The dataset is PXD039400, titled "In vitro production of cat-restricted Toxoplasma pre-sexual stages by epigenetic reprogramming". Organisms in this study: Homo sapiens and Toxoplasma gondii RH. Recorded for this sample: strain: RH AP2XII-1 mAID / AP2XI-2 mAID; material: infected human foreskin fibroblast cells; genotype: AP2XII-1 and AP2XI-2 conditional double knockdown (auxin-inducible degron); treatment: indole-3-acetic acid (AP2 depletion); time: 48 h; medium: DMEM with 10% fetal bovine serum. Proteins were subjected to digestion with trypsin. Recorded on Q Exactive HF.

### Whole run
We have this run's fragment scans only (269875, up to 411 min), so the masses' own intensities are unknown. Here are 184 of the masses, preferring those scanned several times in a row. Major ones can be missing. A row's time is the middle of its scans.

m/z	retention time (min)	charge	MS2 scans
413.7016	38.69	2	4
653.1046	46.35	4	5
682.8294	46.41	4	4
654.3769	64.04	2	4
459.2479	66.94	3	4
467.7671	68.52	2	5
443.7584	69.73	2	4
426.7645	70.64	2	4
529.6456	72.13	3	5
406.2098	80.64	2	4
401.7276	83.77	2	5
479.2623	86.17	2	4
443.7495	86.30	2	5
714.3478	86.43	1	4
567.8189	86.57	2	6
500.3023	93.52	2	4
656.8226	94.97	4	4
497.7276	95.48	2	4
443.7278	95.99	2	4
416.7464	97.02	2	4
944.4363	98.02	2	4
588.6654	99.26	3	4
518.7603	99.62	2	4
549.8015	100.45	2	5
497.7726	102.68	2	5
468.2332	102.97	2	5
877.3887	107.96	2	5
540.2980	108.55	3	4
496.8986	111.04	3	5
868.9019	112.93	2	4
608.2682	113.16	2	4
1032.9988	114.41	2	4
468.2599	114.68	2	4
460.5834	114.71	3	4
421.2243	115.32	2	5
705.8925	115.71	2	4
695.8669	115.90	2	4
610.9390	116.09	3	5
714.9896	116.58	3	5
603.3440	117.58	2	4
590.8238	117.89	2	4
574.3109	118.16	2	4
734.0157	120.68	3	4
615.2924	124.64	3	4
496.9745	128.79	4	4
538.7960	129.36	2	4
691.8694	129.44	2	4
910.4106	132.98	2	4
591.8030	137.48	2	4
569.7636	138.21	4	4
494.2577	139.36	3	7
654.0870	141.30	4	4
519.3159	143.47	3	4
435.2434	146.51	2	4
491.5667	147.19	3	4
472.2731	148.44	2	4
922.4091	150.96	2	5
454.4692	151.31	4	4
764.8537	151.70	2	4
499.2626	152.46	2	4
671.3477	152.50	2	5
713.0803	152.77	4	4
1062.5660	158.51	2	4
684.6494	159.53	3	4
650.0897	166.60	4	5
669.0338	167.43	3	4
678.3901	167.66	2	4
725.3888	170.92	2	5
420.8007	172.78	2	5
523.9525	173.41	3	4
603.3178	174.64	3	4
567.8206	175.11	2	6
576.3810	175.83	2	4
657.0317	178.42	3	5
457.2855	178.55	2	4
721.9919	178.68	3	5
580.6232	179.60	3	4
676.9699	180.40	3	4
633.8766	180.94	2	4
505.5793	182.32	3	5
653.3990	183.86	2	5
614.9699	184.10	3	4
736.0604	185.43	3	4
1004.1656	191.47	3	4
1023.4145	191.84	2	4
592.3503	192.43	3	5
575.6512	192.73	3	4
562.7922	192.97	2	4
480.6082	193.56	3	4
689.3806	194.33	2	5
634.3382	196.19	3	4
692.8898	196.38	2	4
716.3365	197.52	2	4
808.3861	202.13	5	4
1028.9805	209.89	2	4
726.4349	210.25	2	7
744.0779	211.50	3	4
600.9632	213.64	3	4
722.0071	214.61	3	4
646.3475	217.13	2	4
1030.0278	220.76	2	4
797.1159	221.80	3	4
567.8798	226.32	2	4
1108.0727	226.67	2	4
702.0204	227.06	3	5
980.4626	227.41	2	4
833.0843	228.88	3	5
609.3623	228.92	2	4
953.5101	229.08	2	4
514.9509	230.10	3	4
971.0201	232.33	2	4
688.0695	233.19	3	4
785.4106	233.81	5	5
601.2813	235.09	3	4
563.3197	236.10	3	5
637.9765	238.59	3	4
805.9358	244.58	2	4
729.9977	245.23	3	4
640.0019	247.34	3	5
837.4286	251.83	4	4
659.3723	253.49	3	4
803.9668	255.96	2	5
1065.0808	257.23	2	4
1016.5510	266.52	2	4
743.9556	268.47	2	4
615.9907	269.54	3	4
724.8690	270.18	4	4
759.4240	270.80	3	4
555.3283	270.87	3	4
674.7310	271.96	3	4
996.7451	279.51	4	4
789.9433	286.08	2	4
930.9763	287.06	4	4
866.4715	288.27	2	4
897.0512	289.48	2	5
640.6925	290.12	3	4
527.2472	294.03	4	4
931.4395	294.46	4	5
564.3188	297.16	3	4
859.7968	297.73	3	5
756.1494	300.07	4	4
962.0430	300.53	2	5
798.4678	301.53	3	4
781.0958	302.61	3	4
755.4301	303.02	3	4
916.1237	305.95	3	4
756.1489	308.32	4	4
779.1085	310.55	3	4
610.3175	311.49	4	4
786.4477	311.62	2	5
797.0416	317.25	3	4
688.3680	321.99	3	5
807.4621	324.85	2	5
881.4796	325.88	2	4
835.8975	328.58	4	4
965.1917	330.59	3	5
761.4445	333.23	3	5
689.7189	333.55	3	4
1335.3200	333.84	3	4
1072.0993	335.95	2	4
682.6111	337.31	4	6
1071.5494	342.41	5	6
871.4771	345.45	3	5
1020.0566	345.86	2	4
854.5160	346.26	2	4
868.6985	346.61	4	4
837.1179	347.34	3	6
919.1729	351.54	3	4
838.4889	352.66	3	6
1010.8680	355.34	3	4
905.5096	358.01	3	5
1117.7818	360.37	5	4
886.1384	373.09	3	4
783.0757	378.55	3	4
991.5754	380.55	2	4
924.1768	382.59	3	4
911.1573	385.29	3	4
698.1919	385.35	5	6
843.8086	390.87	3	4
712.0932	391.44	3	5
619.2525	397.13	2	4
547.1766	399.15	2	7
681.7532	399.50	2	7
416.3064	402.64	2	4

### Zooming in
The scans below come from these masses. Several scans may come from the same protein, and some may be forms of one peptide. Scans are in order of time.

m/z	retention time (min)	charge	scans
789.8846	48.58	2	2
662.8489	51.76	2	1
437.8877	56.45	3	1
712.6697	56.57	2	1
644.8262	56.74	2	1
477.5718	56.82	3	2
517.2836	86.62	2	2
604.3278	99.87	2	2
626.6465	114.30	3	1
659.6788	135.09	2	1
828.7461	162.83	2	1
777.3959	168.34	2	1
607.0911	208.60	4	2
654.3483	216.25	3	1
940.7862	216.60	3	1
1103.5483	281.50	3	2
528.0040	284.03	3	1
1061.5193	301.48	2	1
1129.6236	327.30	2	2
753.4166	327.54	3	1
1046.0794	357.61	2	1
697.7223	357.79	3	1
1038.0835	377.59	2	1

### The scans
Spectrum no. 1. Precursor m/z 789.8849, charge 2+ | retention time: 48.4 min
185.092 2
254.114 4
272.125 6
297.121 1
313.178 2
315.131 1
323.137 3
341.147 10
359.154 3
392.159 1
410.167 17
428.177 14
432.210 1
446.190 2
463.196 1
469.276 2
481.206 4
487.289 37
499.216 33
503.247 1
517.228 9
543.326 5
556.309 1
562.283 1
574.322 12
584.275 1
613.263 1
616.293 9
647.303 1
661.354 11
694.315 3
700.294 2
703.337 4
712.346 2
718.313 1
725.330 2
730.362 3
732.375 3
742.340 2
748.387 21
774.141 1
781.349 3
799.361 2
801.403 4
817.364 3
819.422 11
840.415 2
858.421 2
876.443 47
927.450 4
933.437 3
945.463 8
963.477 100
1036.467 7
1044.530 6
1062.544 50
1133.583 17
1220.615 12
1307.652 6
Fragment matches:
- y5, 487.289
- y6, 574.322
- y7, 661.354
- y8, 748.387
- y9, 819.422
- y10, 876.443
- y11, 963.477
- y12, 1062.544
- y13, 1133.583
- y14, 1220.615
- y15, 1307.652
- b2, 185.092
- b3, 272.125
- b4, 359.154
- b5, 446.190
- b6, 517.228
- b7, 616.293
- y5-H2O, 469.276
- y6-H2O, 556.309
- y11-H2O, 945.463
- y12-H2O, 1044.530
- b3-H2O, 254.114
- b4-H2O, 341.147
- b5-H2O, 428.177
- b6-H2O, 499.216
- b9-H2O, 742.340
Rank 1: (ac)-AASSSAVSGASSSPGSVK (0.99)
From: 2-oxoglutarate/malate translocase OMT (TGRH88_077980, A0A7J6K640, Toxoplasma gondii)

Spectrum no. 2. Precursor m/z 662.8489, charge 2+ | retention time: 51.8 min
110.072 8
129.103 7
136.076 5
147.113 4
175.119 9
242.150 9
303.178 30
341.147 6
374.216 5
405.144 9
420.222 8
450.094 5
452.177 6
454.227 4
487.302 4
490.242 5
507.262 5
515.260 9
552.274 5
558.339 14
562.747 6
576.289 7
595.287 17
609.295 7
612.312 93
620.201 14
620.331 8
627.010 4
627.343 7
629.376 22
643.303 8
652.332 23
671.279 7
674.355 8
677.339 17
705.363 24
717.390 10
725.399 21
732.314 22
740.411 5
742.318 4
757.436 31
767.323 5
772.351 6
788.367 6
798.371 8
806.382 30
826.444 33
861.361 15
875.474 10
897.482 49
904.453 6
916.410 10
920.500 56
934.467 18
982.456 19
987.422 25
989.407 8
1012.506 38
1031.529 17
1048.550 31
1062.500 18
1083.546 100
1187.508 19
Fragment matches:
- y1, 175.119
- y2, 303.178
- y4, 515.260
- y5, 612.312
- y6, 725.399
- y7, 826.444
- y8, 897.482
- y9, 1012.506
- y10, 1083.546
- b2, 242.150
- y5-NH3, 595.287
- int(PDQ), 341.147
Rank 1: LQADATLPPDQR (0.99)
From: 2-oxoglutarate/malate translocase OMT (TGRH88_077980, A0A7J6K640, Toxoplasma gondii)

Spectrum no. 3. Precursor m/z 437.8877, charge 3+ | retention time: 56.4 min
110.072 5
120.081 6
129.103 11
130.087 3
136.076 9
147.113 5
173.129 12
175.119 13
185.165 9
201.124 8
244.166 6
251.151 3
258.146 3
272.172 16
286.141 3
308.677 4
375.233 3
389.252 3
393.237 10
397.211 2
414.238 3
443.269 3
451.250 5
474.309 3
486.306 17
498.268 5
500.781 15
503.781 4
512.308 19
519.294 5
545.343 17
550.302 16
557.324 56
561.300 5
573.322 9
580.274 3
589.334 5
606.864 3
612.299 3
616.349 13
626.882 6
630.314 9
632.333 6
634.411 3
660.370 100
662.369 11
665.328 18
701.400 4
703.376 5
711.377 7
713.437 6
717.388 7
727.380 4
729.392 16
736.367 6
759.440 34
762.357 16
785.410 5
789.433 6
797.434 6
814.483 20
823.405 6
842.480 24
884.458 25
Fragment matches:
- y1, 175.119
- y4, 550.302
- y5, 665.328
- y6, 736.367
- y7, 823.405
- b7, 762.357
- imm(H), 110.072
- imm(F), 120.081
Rank 1: THLHSADLFDR (0.90)
From: Probable ATP-dependent 6-phosphofructokinase (BN1205_090400, B6KFH7, Toxoplasma gondii)

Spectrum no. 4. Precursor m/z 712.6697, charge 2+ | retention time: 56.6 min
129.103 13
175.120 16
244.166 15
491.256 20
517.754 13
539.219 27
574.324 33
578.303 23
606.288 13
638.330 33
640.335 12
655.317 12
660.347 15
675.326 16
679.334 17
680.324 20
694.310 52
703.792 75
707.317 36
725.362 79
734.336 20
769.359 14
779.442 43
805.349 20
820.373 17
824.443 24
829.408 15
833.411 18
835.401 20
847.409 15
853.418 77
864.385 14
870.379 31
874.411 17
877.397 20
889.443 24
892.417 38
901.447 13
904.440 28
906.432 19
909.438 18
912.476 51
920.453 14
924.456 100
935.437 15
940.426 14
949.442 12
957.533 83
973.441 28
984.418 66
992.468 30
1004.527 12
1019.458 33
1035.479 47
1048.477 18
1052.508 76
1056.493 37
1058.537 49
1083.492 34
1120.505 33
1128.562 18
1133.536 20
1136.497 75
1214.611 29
Fragment matches: no assignments
Rank 1: not identified

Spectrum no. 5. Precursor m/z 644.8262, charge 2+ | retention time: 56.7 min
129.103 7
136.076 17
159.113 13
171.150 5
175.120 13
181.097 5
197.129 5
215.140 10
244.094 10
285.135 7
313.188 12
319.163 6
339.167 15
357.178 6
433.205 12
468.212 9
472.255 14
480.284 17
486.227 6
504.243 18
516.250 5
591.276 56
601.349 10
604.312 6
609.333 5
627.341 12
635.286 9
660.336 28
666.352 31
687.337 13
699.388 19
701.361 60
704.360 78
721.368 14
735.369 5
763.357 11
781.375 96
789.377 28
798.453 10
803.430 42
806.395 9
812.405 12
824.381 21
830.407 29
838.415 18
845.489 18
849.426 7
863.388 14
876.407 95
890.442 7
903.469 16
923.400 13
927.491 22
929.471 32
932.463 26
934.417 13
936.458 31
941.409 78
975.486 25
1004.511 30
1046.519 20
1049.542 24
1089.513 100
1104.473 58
Fragment matches:
- y3, 319.163
- y4, 433.205
- y5, 504.243
- y6, 591.276
- y7, 704.360
- y8, 803.430
- y10, 1046.519
- b3, 357.178
- b4, 486.227
- y1-H2O, 129.103
- y7-NH3, 687.337
- b3-H2O, 339.167
- b4-H2O, 468.212
- a2, 215.140
Rank 1: ELNEVLSANDGK (0.99)
From: Probable ATP-dependent 6-phosphofructokinase (BN1205_090400, B6KFH7, Toxoplasma gondii)

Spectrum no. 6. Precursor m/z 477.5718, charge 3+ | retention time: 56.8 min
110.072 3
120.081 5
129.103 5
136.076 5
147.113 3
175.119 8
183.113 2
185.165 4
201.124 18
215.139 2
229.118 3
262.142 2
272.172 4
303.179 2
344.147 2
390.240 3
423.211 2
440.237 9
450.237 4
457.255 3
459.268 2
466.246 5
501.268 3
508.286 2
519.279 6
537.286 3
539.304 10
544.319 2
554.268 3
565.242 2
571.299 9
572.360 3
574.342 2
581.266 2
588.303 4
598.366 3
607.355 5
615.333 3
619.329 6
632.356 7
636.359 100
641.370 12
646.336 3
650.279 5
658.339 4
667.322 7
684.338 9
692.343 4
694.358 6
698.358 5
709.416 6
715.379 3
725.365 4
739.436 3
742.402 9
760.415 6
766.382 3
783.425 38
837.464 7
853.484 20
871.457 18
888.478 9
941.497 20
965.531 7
Fragment matches:
- y1, 175.119
- y2, 303.179
- y3, 440.237
- y4, 539.304
- y5, 636.359
- y6, 783.425
- y8, 941.497
- y12^2, 658.339
- b2, 229.118
- y3-NH3, 423.211
- y5-NH3, 619.329
- a2, 201.124
- imm(H), 110.072
- imm(F), 120.081
Rank 1: DLSSSSAFPVHQR (0.99)
From: Probable ATP-dependent 6-phosphofructokinase (BN1205_090400, B6KFH7, Toxoplasma gondii)

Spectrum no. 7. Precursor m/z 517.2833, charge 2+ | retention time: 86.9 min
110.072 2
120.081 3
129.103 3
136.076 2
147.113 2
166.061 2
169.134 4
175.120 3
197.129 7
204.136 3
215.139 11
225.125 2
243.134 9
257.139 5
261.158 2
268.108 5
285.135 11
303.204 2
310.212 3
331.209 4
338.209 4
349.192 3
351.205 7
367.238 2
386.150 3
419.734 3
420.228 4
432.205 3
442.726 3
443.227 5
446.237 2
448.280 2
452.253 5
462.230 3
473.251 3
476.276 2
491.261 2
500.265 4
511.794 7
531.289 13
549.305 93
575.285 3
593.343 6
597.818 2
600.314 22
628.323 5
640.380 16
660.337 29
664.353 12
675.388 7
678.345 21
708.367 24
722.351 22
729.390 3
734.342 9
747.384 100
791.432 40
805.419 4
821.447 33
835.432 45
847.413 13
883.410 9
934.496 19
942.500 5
Fragment matches:
- y1, 147.113
- y2, 204.136
- y3, 351.205
- y4, 452.253
- y5, 549.305
- y6, 678.345
- y7, 791.432
- b2, 243.134
- y1-H2O, 129.103
- y5-H2O, 531.289
- y6-H2O, 660.337
- b2-H2O, 225.125
- b3-H2O, 338.209
- a2, 215.139
- imm(F), 120.081
Rank 1: ELLEPTFGK (0.99)
From: 2-oxoglutarate/malate translocase OMT (TGRH88_077980, A0A7J6K640, Toxoplasma gondii)

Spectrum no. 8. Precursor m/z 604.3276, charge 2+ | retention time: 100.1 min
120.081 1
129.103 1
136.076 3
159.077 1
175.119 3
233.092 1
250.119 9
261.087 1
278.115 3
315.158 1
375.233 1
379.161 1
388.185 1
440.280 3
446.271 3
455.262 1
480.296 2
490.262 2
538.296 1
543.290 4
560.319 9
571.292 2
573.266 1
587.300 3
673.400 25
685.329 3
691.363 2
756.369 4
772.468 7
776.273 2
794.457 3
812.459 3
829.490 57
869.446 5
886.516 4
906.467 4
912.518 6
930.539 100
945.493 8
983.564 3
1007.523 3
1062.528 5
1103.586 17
Fragment matches:
- y1, 175.119
- y3, 375.233
- y4, 446.271
- y5, 560.319
- y6, 673.400
- y7, 772.468
- y8, 829.490
- y9, 930.539
- b2, 278.115
- b3, 379.161
- y5-NH3, 543.290
- y8-NH3, 812.459
- y10-H2O^2, 538.296
- b2-NH3, 261.087
- a2, 250.119
- int(TG), 159.077
- imm(Y), 136.076
Rank 1: NYTGVLNAISR (0.99)
From: 2-oxoglutarate/malate translocase OMT (TGRH88_077980, A0A7J6K640, Toxoplasma gondii)

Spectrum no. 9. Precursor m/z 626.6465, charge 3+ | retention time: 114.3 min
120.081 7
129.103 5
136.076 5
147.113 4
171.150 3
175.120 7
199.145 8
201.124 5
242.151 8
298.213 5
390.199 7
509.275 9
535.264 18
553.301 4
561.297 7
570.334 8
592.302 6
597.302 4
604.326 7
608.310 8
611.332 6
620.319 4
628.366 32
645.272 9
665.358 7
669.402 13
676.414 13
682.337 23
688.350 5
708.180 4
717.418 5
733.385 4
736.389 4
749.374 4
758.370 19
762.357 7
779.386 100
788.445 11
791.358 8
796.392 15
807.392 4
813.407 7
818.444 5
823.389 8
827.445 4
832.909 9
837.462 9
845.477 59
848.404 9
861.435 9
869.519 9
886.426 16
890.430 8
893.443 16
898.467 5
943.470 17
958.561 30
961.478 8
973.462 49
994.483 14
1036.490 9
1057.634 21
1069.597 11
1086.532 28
Fragment matches:
- y1, 175.120
- y4, 535.264
- y5, 682.337
- y6, 779.386
- y6^2, 390.199
- y7, 893.443
- y8, 994.483
- y15^2, 762.357
- b2, 242.151
- b7-H2O, 665.358
- imm(F), 120.081
Rank 1: IQLAGEAGGSTNPFTVC(cam)R (0.90)
From: 2-oxoglutarate/malate translocase OMT (TGRH88_077980, A0A7J6K640, Toxoplasma gondii)

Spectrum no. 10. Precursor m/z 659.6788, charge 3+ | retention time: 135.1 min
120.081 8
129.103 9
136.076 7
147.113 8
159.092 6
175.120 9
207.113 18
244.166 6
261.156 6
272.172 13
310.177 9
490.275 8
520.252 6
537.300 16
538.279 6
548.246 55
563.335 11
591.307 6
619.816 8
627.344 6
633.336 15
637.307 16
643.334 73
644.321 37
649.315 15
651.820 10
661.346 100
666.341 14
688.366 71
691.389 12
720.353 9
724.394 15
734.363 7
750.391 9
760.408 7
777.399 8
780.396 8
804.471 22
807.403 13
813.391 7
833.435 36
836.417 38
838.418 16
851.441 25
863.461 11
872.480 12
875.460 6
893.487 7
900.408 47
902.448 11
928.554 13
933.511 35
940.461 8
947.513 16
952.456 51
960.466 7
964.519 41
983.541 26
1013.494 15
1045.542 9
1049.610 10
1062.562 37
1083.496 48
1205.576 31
Fragment matches:
- y1, 147.113
- y2, 261.156
- y4, 537.300
- y5, 666.341
- y6, 813.391
- y7, 900.408
- y8, 1013.494
- b5, 490.275
- b6, 637.307
- b7, 750.391
- b8, 851.441
- b9, 964.519
- y1-H2O, 129.103
- y5-NH3, 649.315
- y7-CH4SO, 836.417
- b8-H2O, 833.435
- imm(Y), 136.076
Rank 1: IAPHAM(ox)ITLISM(ox)EYLNK (0.99)
From: 2-oxoglutarate/malate translocase OMT (TGRH88_077980, A0A7J6K640, Toxoplasma gondii)

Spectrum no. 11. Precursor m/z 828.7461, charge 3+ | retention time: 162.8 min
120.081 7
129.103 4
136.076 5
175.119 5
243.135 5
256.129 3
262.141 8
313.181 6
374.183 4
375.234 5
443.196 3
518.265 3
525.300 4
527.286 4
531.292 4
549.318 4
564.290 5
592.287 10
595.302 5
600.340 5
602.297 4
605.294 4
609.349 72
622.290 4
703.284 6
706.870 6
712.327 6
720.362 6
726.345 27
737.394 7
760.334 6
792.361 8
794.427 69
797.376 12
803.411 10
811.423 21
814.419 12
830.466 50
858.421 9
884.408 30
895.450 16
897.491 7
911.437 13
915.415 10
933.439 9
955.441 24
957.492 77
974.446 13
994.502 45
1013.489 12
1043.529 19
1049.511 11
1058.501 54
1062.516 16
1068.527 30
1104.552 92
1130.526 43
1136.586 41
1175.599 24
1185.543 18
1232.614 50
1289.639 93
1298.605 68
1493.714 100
Fragment matches:
- y1, 175.119
- y3, 375.234
- y5, 609.349
- y6, 737.394
- y7, 794.427
- y8, 957.492
- y9, 1104.552
- y10, 1175.599
- y11, 1232.614
- y12, 1289.639
- y14, 1493.714
- y17-NH3^2, 933.439
- b10-NH3, 974.446
- imm(F), 120.081
- imm(Y), 136.076
Rank 1: LASSVGSQNFGFGGAFYGQPHLSR (0.90)
From: Probable ATP-dependent 6-phosphofructokinase (BN1205_090400, B6KFH7, Toxoplasma gondii)

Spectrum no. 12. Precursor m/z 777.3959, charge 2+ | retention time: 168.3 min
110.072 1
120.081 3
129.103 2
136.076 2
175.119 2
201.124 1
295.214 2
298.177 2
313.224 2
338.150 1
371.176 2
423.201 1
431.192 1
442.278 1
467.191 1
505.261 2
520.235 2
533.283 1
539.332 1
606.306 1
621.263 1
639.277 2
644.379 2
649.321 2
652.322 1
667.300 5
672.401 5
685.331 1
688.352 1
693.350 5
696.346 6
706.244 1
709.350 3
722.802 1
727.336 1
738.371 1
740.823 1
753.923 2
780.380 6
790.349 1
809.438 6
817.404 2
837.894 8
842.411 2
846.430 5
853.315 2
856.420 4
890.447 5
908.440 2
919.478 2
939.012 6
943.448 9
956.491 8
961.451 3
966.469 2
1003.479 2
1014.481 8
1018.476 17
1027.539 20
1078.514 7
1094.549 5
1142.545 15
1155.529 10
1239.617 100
Fragment matches:
- y5, 505.261
- y6, 652.322
- y7, 709.350
- y8, 856.420
- y9, 943.448
- y10, 1014.481
- b3, 298.177
- y1-H2O, 129.103
- y2-NH3, 201.124
- imm(F), 120.081
Rank 1: SPLIEASFGFDTAAK (0.90)
From: Probable ATP-dependent 6-phosphofructokinase (BN1205_090400, B6KFH7, Toxoplasma gondii)

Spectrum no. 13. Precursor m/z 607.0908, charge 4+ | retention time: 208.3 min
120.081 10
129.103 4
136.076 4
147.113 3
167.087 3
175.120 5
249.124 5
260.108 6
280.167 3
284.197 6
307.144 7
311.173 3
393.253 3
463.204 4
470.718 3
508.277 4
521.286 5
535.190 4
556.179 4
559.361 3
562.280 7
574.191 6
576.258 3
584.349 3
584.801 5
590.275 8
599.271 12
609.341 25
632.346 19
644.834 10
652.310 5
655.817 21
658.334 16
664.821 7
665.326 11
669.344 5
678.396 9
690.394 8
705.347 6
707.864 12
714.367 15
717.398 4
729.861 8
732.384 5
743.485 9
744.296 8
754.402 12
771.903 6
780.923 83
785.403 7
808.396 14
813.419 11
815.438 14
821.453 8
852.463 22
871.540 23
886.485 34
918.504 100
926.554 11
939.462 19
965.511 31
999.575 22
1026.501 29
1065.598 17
Fragment matches:
- y1, 147.113
- y3, 393.253
- y4, 508.277
- y7, 815.438
- y8, 886.485
- y9, 999.575
- y14^2, 732.384
- y15^2, 780.923
- y20^2, 965.511
- b3, 284.197
- y1-H2O, 129.103
- y15-H2O^2, 771.903
- int(PGGHN), 463.204
- int(PGGHNV), 562.280
- imm(F), 120.081
Rank 1: IGIVLSGGPAPGGHNVIAGLHDFVK (0.90)
From: Probable ATP-dependent 6-phosphofructokinase (BN1205_090400, B6KFH7, Toxoplasma gondii)

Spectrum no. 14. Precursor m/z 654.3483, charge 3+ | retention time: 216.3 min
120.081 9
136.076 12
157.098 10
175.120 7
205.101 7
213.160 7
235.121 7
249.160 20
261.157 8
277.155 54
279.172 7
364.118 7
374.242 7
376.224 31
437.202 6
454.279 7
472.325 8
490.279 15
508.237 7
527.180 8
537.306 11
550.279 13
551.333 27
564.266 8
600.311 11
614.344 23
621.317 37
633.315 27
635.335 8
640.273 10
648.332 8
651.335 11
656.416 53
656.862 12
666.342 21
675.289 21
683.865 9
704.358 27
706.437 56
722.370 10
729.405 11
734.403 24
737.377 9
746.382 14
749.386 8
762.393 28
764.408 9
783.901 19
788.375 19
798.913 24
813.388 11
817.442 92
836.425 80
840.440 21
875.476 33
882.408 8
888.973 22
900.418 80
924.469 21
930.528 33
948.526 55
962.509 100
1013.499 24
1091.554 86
Against scan 10, this peptide measures about 15.99 Da lighter. The peaks in common include scan 10's b5, y2, y4, y5, y6, y7 and y8. Moved by the same mass: scan 10's b6 to 621.317, b7 to 734.403, b9 to 948.526.
Fragment matches:
- y2, 261.157
- y3, 374.242
- y4, 537.306
- y5, 666.342
- y6, 813.388
- y7, 900.418
- y8, 1013.499
- y14^2, 840.440
- y16^2, 924.469
- b5, 490.279
- b6, 621.317
- b7, 734.403
- b9, 948.526
- y6-CH4SO, 749.386
- y7-H2O, 882.408
- b8-H2O, 817.442
- b9-H2O, 930.528
- int(SM(ox)E), 364.118
- int(SM(ox)EY), 527.180
- int(PHAMI), 550.279
- int(PHAMIT), 651.335
- imm(Y), 136.076
Rank 1: IAPHAMITLISM(ox)EYLNK (0.99)
From: 2-oxoglutarate/malate translocase OMT (TGRH88_077980, A0A7J6K640, Toxoplasma gondii)
Apparently also in the isolation window: TMFDFHQLPLASHESLC(cam)SQVLR, 4+, precursor 654.83. Ions: y1 175.120, y6 762.393, y7 875.476, y8 962.509, y9 1091.554

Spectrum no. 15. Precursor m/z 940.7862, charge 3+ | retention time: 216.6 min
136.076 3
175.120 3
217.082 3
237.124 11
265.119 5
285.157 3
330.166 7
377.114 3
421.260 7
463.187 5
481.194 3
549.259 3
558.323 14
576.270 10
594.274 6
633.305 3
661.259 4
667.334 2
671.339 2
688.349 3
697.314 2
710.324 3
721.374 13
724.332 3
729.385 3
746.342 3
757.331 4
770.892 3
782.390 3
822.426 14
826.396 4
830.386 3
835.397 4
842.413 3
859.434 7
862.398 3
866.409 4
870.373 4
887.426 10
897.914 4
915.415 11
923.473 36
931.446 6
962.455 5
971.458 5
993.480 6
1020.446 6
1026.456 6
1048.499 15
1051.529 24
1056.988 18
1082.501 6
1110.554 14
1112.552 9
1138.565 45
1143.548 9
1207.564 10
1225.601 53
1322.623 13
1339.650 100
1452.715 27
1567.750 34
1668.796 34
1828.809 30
Fragment matches:
- y1, 175.120
- y3, 421.260
- y4, 558.323
- y5, 721.374
- y6, 822.426
- y7, 923.473
- y8, 1051.529
- y9, 1138.565
- y10, 1225.601
- y11, 1339.650
- y12, 1452.715
- y13, 1567.750
- y14, 1668.796
- y15, 1828.809
- y16^2, 971.458
- y18^2, 1056.988
- b2, 265.119
- b4, 481.194
- b5, 594.274
- y10-H2O, 1207.564
- y11-NH3, 1322.623
- y14-NH3^2, 826.396
- y16-H2O^2, 962.455
- y18-NH3^2, 1048.499
- b4-H2O, 463.187
- b5-H2O, 576.270
- a2, 237.124
- int(SE), 217.082
- int(IGN), 285.157
- int(SEL), 330.166
- int(C(cam)TD), 377.114
- imm(Y), 136.076
Rank 1: TYSELIGNLC(cam)TDINSSQTTYHFVR isolated at M+1 (0.98)
From: Probable ATP-dependent 6-phosphofructokinase (BN1205_090400, B6KFH7, Toxoplasma gondii)

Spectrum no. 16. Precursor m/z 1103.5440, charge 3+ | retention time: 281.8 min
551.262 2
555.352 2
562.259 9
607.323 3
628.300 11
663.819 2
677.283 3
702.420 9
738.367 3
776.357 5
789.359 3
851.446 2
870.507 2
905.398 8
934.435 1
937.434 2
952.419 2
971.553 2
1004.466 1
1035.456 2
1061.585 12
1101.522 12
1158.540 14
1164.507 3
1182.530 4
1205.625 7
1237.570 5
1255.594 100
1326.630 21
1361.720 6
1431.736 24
Fragment matches:
- y6, 562.259
- y7, 677.283
- y8, 776.357
- y9, 905.398
- y10, 1004.466
- y11, 1101.522
- y11^2, 551.262
- y12, 1158.540
- y13, 1255.594
- y13^2, 628.300
- y14, 1326.630
- y14^2, 663.819
- b5, 555.352
- b6, 702.420
- b8, 870.507
- b9, 971.553
- b12, 1361.720
Rank 1: KLEALFPATWGFEYTEVAPGPVEVDGGEGSR (0.90)
From: Probable ATP-dependent 6-phosphofructokinase (BN1205_090400, B6KFH7, Toxoplasma gondii)
Apparently also in the isolation window: SAVLSEPVLFLKPSTAYAPEGSPILMPAYTR, 3+, precursor 1102.59. Ions: y5 607.323, y7 851.446, y9 1061.585, y13 1431.736

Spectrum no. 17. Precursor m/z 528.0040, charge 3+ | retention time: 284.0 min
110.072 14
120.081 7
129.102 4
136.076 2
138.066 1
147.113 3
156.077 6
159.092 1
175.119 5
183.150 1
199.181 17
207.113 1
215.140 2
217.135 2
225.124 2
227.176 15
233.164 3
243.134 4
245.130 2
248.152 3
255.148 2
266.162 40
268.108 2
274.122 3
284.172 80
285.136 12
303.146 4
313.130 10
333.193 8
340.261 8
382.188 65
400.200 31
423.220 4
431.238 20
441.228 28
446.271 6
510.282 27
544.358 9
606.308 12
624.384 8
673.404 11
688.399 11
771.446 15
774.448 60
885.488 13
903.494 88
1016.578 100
Fragment matches:
- y1, 175.119
- y4, 544.358
- y5, 673.404
- y6, 774.448
- y7, 903.494
- y8, 1016.578
- b2, 227.176
- b3, 340.261
- y7-H2O, 885.488
- a2, 199.181
- int(LE-CO), 215.140
- int(LE-H2O), 225.124
- int(LE), 243.134
Rank 1: LLILLLETELQKR (0.99)
From: Probable ATP-dependent 6-phosphofructokinase (BN1205_090400, B6KFH7, Toxoplasma gondii)

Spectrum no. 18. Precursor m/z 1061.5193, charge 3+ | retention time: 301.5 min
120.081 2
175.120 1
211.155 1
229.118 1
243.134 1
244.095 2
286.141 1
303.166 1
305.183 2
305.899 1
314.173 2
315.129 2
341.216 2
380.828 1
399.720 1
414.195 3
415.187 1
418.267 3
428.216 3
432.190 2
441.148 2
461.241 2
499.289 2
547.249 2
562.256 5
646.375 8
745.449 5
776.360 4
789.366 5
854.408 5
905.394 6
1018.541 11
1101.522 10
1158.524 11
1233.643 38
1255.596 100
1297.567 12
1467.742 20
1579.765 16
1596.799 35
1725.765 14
Fragment matches:
- y1, 175.120
- y6, 562.256
- y8, 776.360
- y9, 905.394
- y11, 1101.522
- y12, 1158.524
- y13, 1255.596
- b2, 243.134
- b3, 314.173
- b11, 1233.643
- int(EV), 229.118
- int(GGE), 244.095
- int(EALF), 461.241
- imm(F), 120.081
Rank 1: LEALFPATWGFEYTEVAPGPVEVDGGEGSR isolated at M+2 (0.90)
From: Probable ATP-dependent 6-phosphofructokinase (BN1205_090400, B6KFH7, Toxoplasma gondii)

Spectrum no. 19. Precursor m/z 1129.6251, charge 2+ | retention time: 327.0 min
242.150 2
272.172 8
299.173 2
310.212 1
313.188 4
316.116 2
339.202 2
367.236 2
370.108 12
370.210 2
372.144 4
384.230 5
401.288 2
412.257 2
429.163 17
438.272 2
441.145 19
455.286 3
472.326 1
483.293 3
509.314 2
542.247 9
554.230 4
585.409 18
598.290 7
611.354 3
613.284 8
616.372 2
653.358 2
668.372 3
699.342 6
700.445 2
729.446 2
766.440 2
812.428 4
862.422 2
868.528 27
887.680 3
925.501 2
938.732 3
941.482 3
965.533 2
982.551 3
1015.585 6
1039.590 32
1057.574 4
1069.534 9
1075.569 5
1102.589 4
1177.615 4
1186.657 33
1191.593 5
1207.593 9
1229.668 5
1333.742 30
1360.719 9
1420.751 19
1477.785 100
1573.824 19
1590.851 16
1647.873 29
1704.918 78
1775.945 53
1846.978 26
Fragment matches:
- y3, 401.288
- y4, 472.326
- y5, 585.409
- y6, 700.445
- y8, 868.528
- y9, 982.551
- y10, 1039.590
- y11, 1186.657
- y12, 1333.742
- y13, 1420.751
- y14, 1477.785
- y15, 1590.851
- y16, 1647.873
- y17, 1704.918
- y18, 1775.945
- y19, 1846.978
- b3, 242.150
- b4, 299.173
- b5, 412.257
- b6, 483.293
- b8, 611.354
- b9, 668.372
- b12, 925.501
- y9-NH3, 965.533
- y15-NH3, 1573.824
- int(AGLA), 313.188
Rank 1: AVAGLAAGGLGSFFGNPADLALIR (0.99)
From: 2-oxoglutarate/malate translocase OMT (TGRH88_077980, A0A7J6K640, Toxoplasma gondii)

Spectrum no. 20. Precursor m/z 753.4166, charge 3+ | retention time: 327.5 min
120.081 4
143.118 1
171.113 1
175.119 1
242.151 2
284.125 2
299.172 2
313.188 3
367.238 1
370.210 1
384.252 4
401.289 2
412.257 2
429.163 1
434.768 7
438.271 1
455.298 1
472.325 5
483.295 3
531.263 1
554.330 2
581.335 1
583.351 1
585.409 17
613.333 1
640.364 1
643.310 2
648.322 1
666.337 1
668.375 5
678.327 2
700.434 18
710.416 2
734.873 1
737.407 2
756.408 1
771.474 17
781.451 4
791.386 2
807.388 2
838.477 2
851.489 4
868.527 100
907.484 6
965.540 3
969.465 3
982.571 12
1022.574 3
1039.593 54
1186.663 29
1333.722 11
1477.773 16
Same neutral mass as scan 19, at another charge. Recurring here: scan 19's y5, y6, y8, y9, y10, y11, y12 and y14.
Fragment matches:
- y1, 175.119
- y3, 401.289
- y4, 472.325
- y5, 585.409
- y6, 700.434
- y7, 771.474
- y8, 868.527
- y8^2, 434.768
- y9, 982.571
- y10, 1039.593
- y11, 1186.663
- y12, 1333.722
- y14, 1477.773
- b2, 171.113
- b3, 242.151
- b4, 299.172
- b5, 412.257
- b6, 483.295
- b7, 554.330
- b9, 668.375
- b10, 781.451
- b11, 838.477
- y4-NH3, 455.298
- y9-NH3, 965.540
- y10-NH3, 1022.574
- a2, 143.118
- int(PAD), 284.125
- int(AGLA), 313.188
- imm(F), 120.081
Rank 1: AVAGLAAGGLGSFFGNPADLALIR (0.99)
From: 2-oxoglutarate/malate translocase OMT (TGRH88_077980, A0A7J6K640, Toxoplasma gondii)

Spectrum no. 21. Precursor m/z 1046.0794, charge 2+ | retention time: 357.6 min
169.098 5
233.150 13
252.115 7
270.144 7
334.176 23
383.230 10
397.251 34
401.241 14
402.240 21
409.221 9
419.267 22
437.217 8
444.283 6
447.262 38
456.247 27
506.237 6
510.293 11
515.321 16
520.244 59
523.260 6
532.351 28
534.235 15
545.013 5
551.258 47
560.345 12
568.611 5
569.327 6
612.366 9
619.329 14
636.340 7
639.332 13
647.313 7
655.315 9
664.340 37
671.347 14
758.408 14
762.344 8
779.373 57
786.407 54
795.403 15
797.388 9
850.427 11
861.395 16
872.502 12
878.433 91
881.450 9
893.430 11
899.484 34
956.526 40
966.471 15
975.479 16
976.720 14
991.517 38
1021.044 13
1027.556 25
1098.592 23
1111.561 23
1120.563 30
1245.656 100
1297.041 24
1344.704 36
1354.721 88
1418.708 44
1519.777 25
Fragment matches:
- y4, 520.244
- b3, 334.176
- b4, 447.262
- b5, 560.345
- y4-CH4SO, 456.247
- y5-CH4SO, 569.327
- y12-CH4SO, 1354.721
- a4, 419.267
- a5, 532.351
Rank 1: YGIILLPEGLIEFIPEM(ox)K (0.90)
From: Probable ATP-dependent 6-phosphofructokinase (BN1205_090400, B6KFH7, Toxoplasma gondii)

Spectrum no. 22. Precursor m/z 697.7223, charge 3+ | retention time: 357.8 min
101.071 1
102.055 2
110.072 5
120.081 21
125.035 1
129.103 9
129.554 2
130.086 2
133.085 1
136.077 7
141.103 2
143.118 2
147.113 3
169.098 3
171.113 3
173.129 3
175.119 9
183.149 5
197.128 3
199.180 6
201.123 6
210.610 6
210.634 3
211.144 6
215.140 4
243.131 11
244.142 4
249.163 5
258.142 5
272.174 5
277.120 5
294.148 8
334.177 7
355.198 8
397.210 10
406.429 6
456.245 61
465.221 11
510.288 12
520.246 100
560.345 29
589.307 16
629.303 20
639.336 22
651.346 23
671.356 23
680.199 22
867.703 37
The same neutral mass as scan 21, in a different charge state and at about the same time. Recurring here: that scan's b3, b5 and y4.
Fragment matches:
- y1, 147.113
- y2, 294.148
- y4, 520.246
- b3, 334.177
- b5, 560.345
- y1-H2O, 129.103
- y1-NH3, 130.086
- y2-NH3, 277.120
- y4-CH4SO, 456.245
- int(LPEG), 397.210
- int(PEGLIE), 639.336
- imm(E), 102.055
- imm(F), 120.081
- imm(Y), 136.077
Rank 1: YGIILLPEGLIEFIPEM(ox)K (0.90)
From: Probable ATP-dependent 6-phosphofructokinase (BN1205_090400, B6KFH7, Toxoplasma gondii)

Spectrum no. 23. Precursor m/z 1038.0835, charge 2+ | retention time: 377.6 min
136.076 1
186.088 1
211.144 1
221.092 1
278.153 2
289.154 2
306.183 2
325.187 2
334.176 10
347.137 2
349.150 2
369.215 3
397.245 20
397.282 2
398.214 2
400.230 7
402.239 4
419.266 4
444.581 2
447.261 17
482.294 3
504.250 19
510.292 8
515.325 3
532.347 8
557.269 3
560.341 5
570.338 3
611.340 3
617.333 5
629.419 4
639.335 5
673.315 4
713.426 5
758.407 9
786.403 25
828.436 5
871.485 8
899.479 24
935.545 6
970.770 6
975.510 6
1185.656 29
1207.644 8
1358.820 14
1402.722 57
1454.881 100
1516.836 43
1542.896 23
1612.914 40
Compared with scan 21, the neutral mass is about 15.99 Da lighter. Shared peaks include scan 21's b3, b4 and b5. Moved by the same mass: scan 21's y4 to 504.250.
Fragment matches:
- y2, 278.153
- y4, 504.250
- y5, 617.333
- y12, 1402.722
- y13^2, 758.407
- y15^2, 871.485
- b2, 221.092
- b3, 334.176
- b4, 447.261
- b5, 560.341
- a3, 306.183
- a4, 419.266
- a5, 532.347
- int(GIIL), 397.282
- int(PEGLI), 510.292
- int(PEGLIE), 639.335
- imm(Y), 136.076
Rank 1: YGIILLPEGLIEFIPEMK (0.90)
From: Probable ATP-dependent 6-phosphofructokinase (BN1205_090400, B6KFH7, Toxoplasma gondii)

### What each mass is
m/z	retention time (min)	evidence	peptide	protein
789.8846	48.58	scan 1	(ac)-AASSSAVSGASSSPGSVK	2-oxoglutarate/malate translocase OMT (A0A7J6K640)
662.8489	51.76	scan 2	LQADATLPPDQR	2-oxoglutarate/malate translocase OMT (A0A7J6K640)
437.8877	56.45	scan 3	THLHSADLFDR	Probable ATP-dependent 6-phosphofructokinase (B6KFH7)
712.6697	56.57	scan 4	not assigned	-
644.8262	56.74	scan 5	ELNEVLSANDGK	Probable ATP-dependent 6-phosphofructokinase (B6KFH7)
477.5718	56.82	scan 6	DLSSSSAFPVHQR	Probable ATP-dependent 6-phosphofructokinase (B6KFH7)
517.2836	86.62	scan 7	ELLEPTFGK	2-oxoglutarate/malate translocase OMT (A0A7J6K640)
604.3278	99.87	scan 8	NYTGVLNAISR	2-oxoglutarate/malate translocase OMT (A0A7J6K640)
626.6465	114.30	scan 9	IQLAGEAGGSTNPFTVC(cam)R	2-oxoglutarate/malate translocase OMT (A0A7J6K640)
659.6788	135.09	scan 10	IAPHAM(ox)ITLISM(ox)EYLNK	2-oxoglutarate/malate translocase OMT (A0A7J6K640)
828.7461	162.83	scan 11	LASSVGSQNFGFGGAFYGQPHLSR	Probable ATP-dependent 6-phosphofructokinase (B6KFH7)
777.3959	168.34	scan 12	SPLIEASFGFDTAAK	Probable ATP-dependent 6-phosphofructokinase (B6KFH7)
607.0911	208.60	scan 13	IGIVLSGGPAPGGHNVIAGLHDFVK	Probable ATP-dependent 6-phosphofructokinase (B6KFH7)
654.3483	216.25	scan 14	IAPHAMITLISM(ox)EYLNK	2-oxoglutarate/malate translocase OMT (A0A7J6K640)
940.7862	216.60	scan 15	TYSELIGNLC(cam)TDINSSQTTYHFVR isolated at M+1	Probable ATP-dependent 6-phosphofructokinase (B6KFH7)
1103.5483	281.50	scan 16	KLEALFPATWGFEYTEVAPGPVEVDGGEGSR	Probable ATP-dependent 6-phosphofructokinase (B6KFH7)
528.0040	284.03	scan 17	LLILLLETELQKR	Probable ATP-dependent 6-phosphofructokinase (B6KFH7)
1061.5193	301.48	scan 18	LEALFPATWGFEYTEVAPGPVEVDGGEGSR isolated at M+2	Probable ATP-dependent 6-phosphofructokinase (B6KFH7)
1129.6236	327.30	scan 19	AVAGLAAGGLGSFFGNPADLALIR	2-oxoglutarate/malate translocase OMT (A0A7J6K640)
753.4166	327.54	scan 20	AVAGLAAGGLGSFFGNPADLALIR	2-oxoglutarate/malate translocase OMT (A0A7J6K640)
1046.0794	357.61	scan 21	YGIILLPEGLIEFIPEM(ox)K	Probable ATP-dependent 6-phosphofructokinase (B6KFH7)
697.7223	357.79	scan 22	YGIILLPEGLIEFIPEM(ox)K	Probable ATP-dependent 6-phosphofructokinase (B6KFH7)
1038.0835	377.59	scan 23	YGIILLPEGLIEFIPEMK	Probable ATP-dependent 6-phosphofructokinase (B6KFH7)

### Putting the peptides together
- Scans 1, 2, 7, 8, 9, 10, 14, 19 and 20: 7 peptides of 2-oxoglutarate/malate translocase OMT (TGRH88_077980, A0A7J6K640, Toxoplasma gondii). These scans cover residues 2-19, 55-72, 133-168, 170-180, 217-225 and 299-315 of its 323 residues.
- Scans 3, 5, 6, 11, 12, 13, 15, 16, 17, 18, 21, 22 and 23: 11 peptides of Probable ATP-dependent 6-phosphofructokinase (BN1205_090400, B6KFH7, Toxoplasma gondii). These scans cover residues 86-122, 128-138, 192-222, 229-253, 365-403, 459-476, 481-492 and 536-548 of its 1399 residues.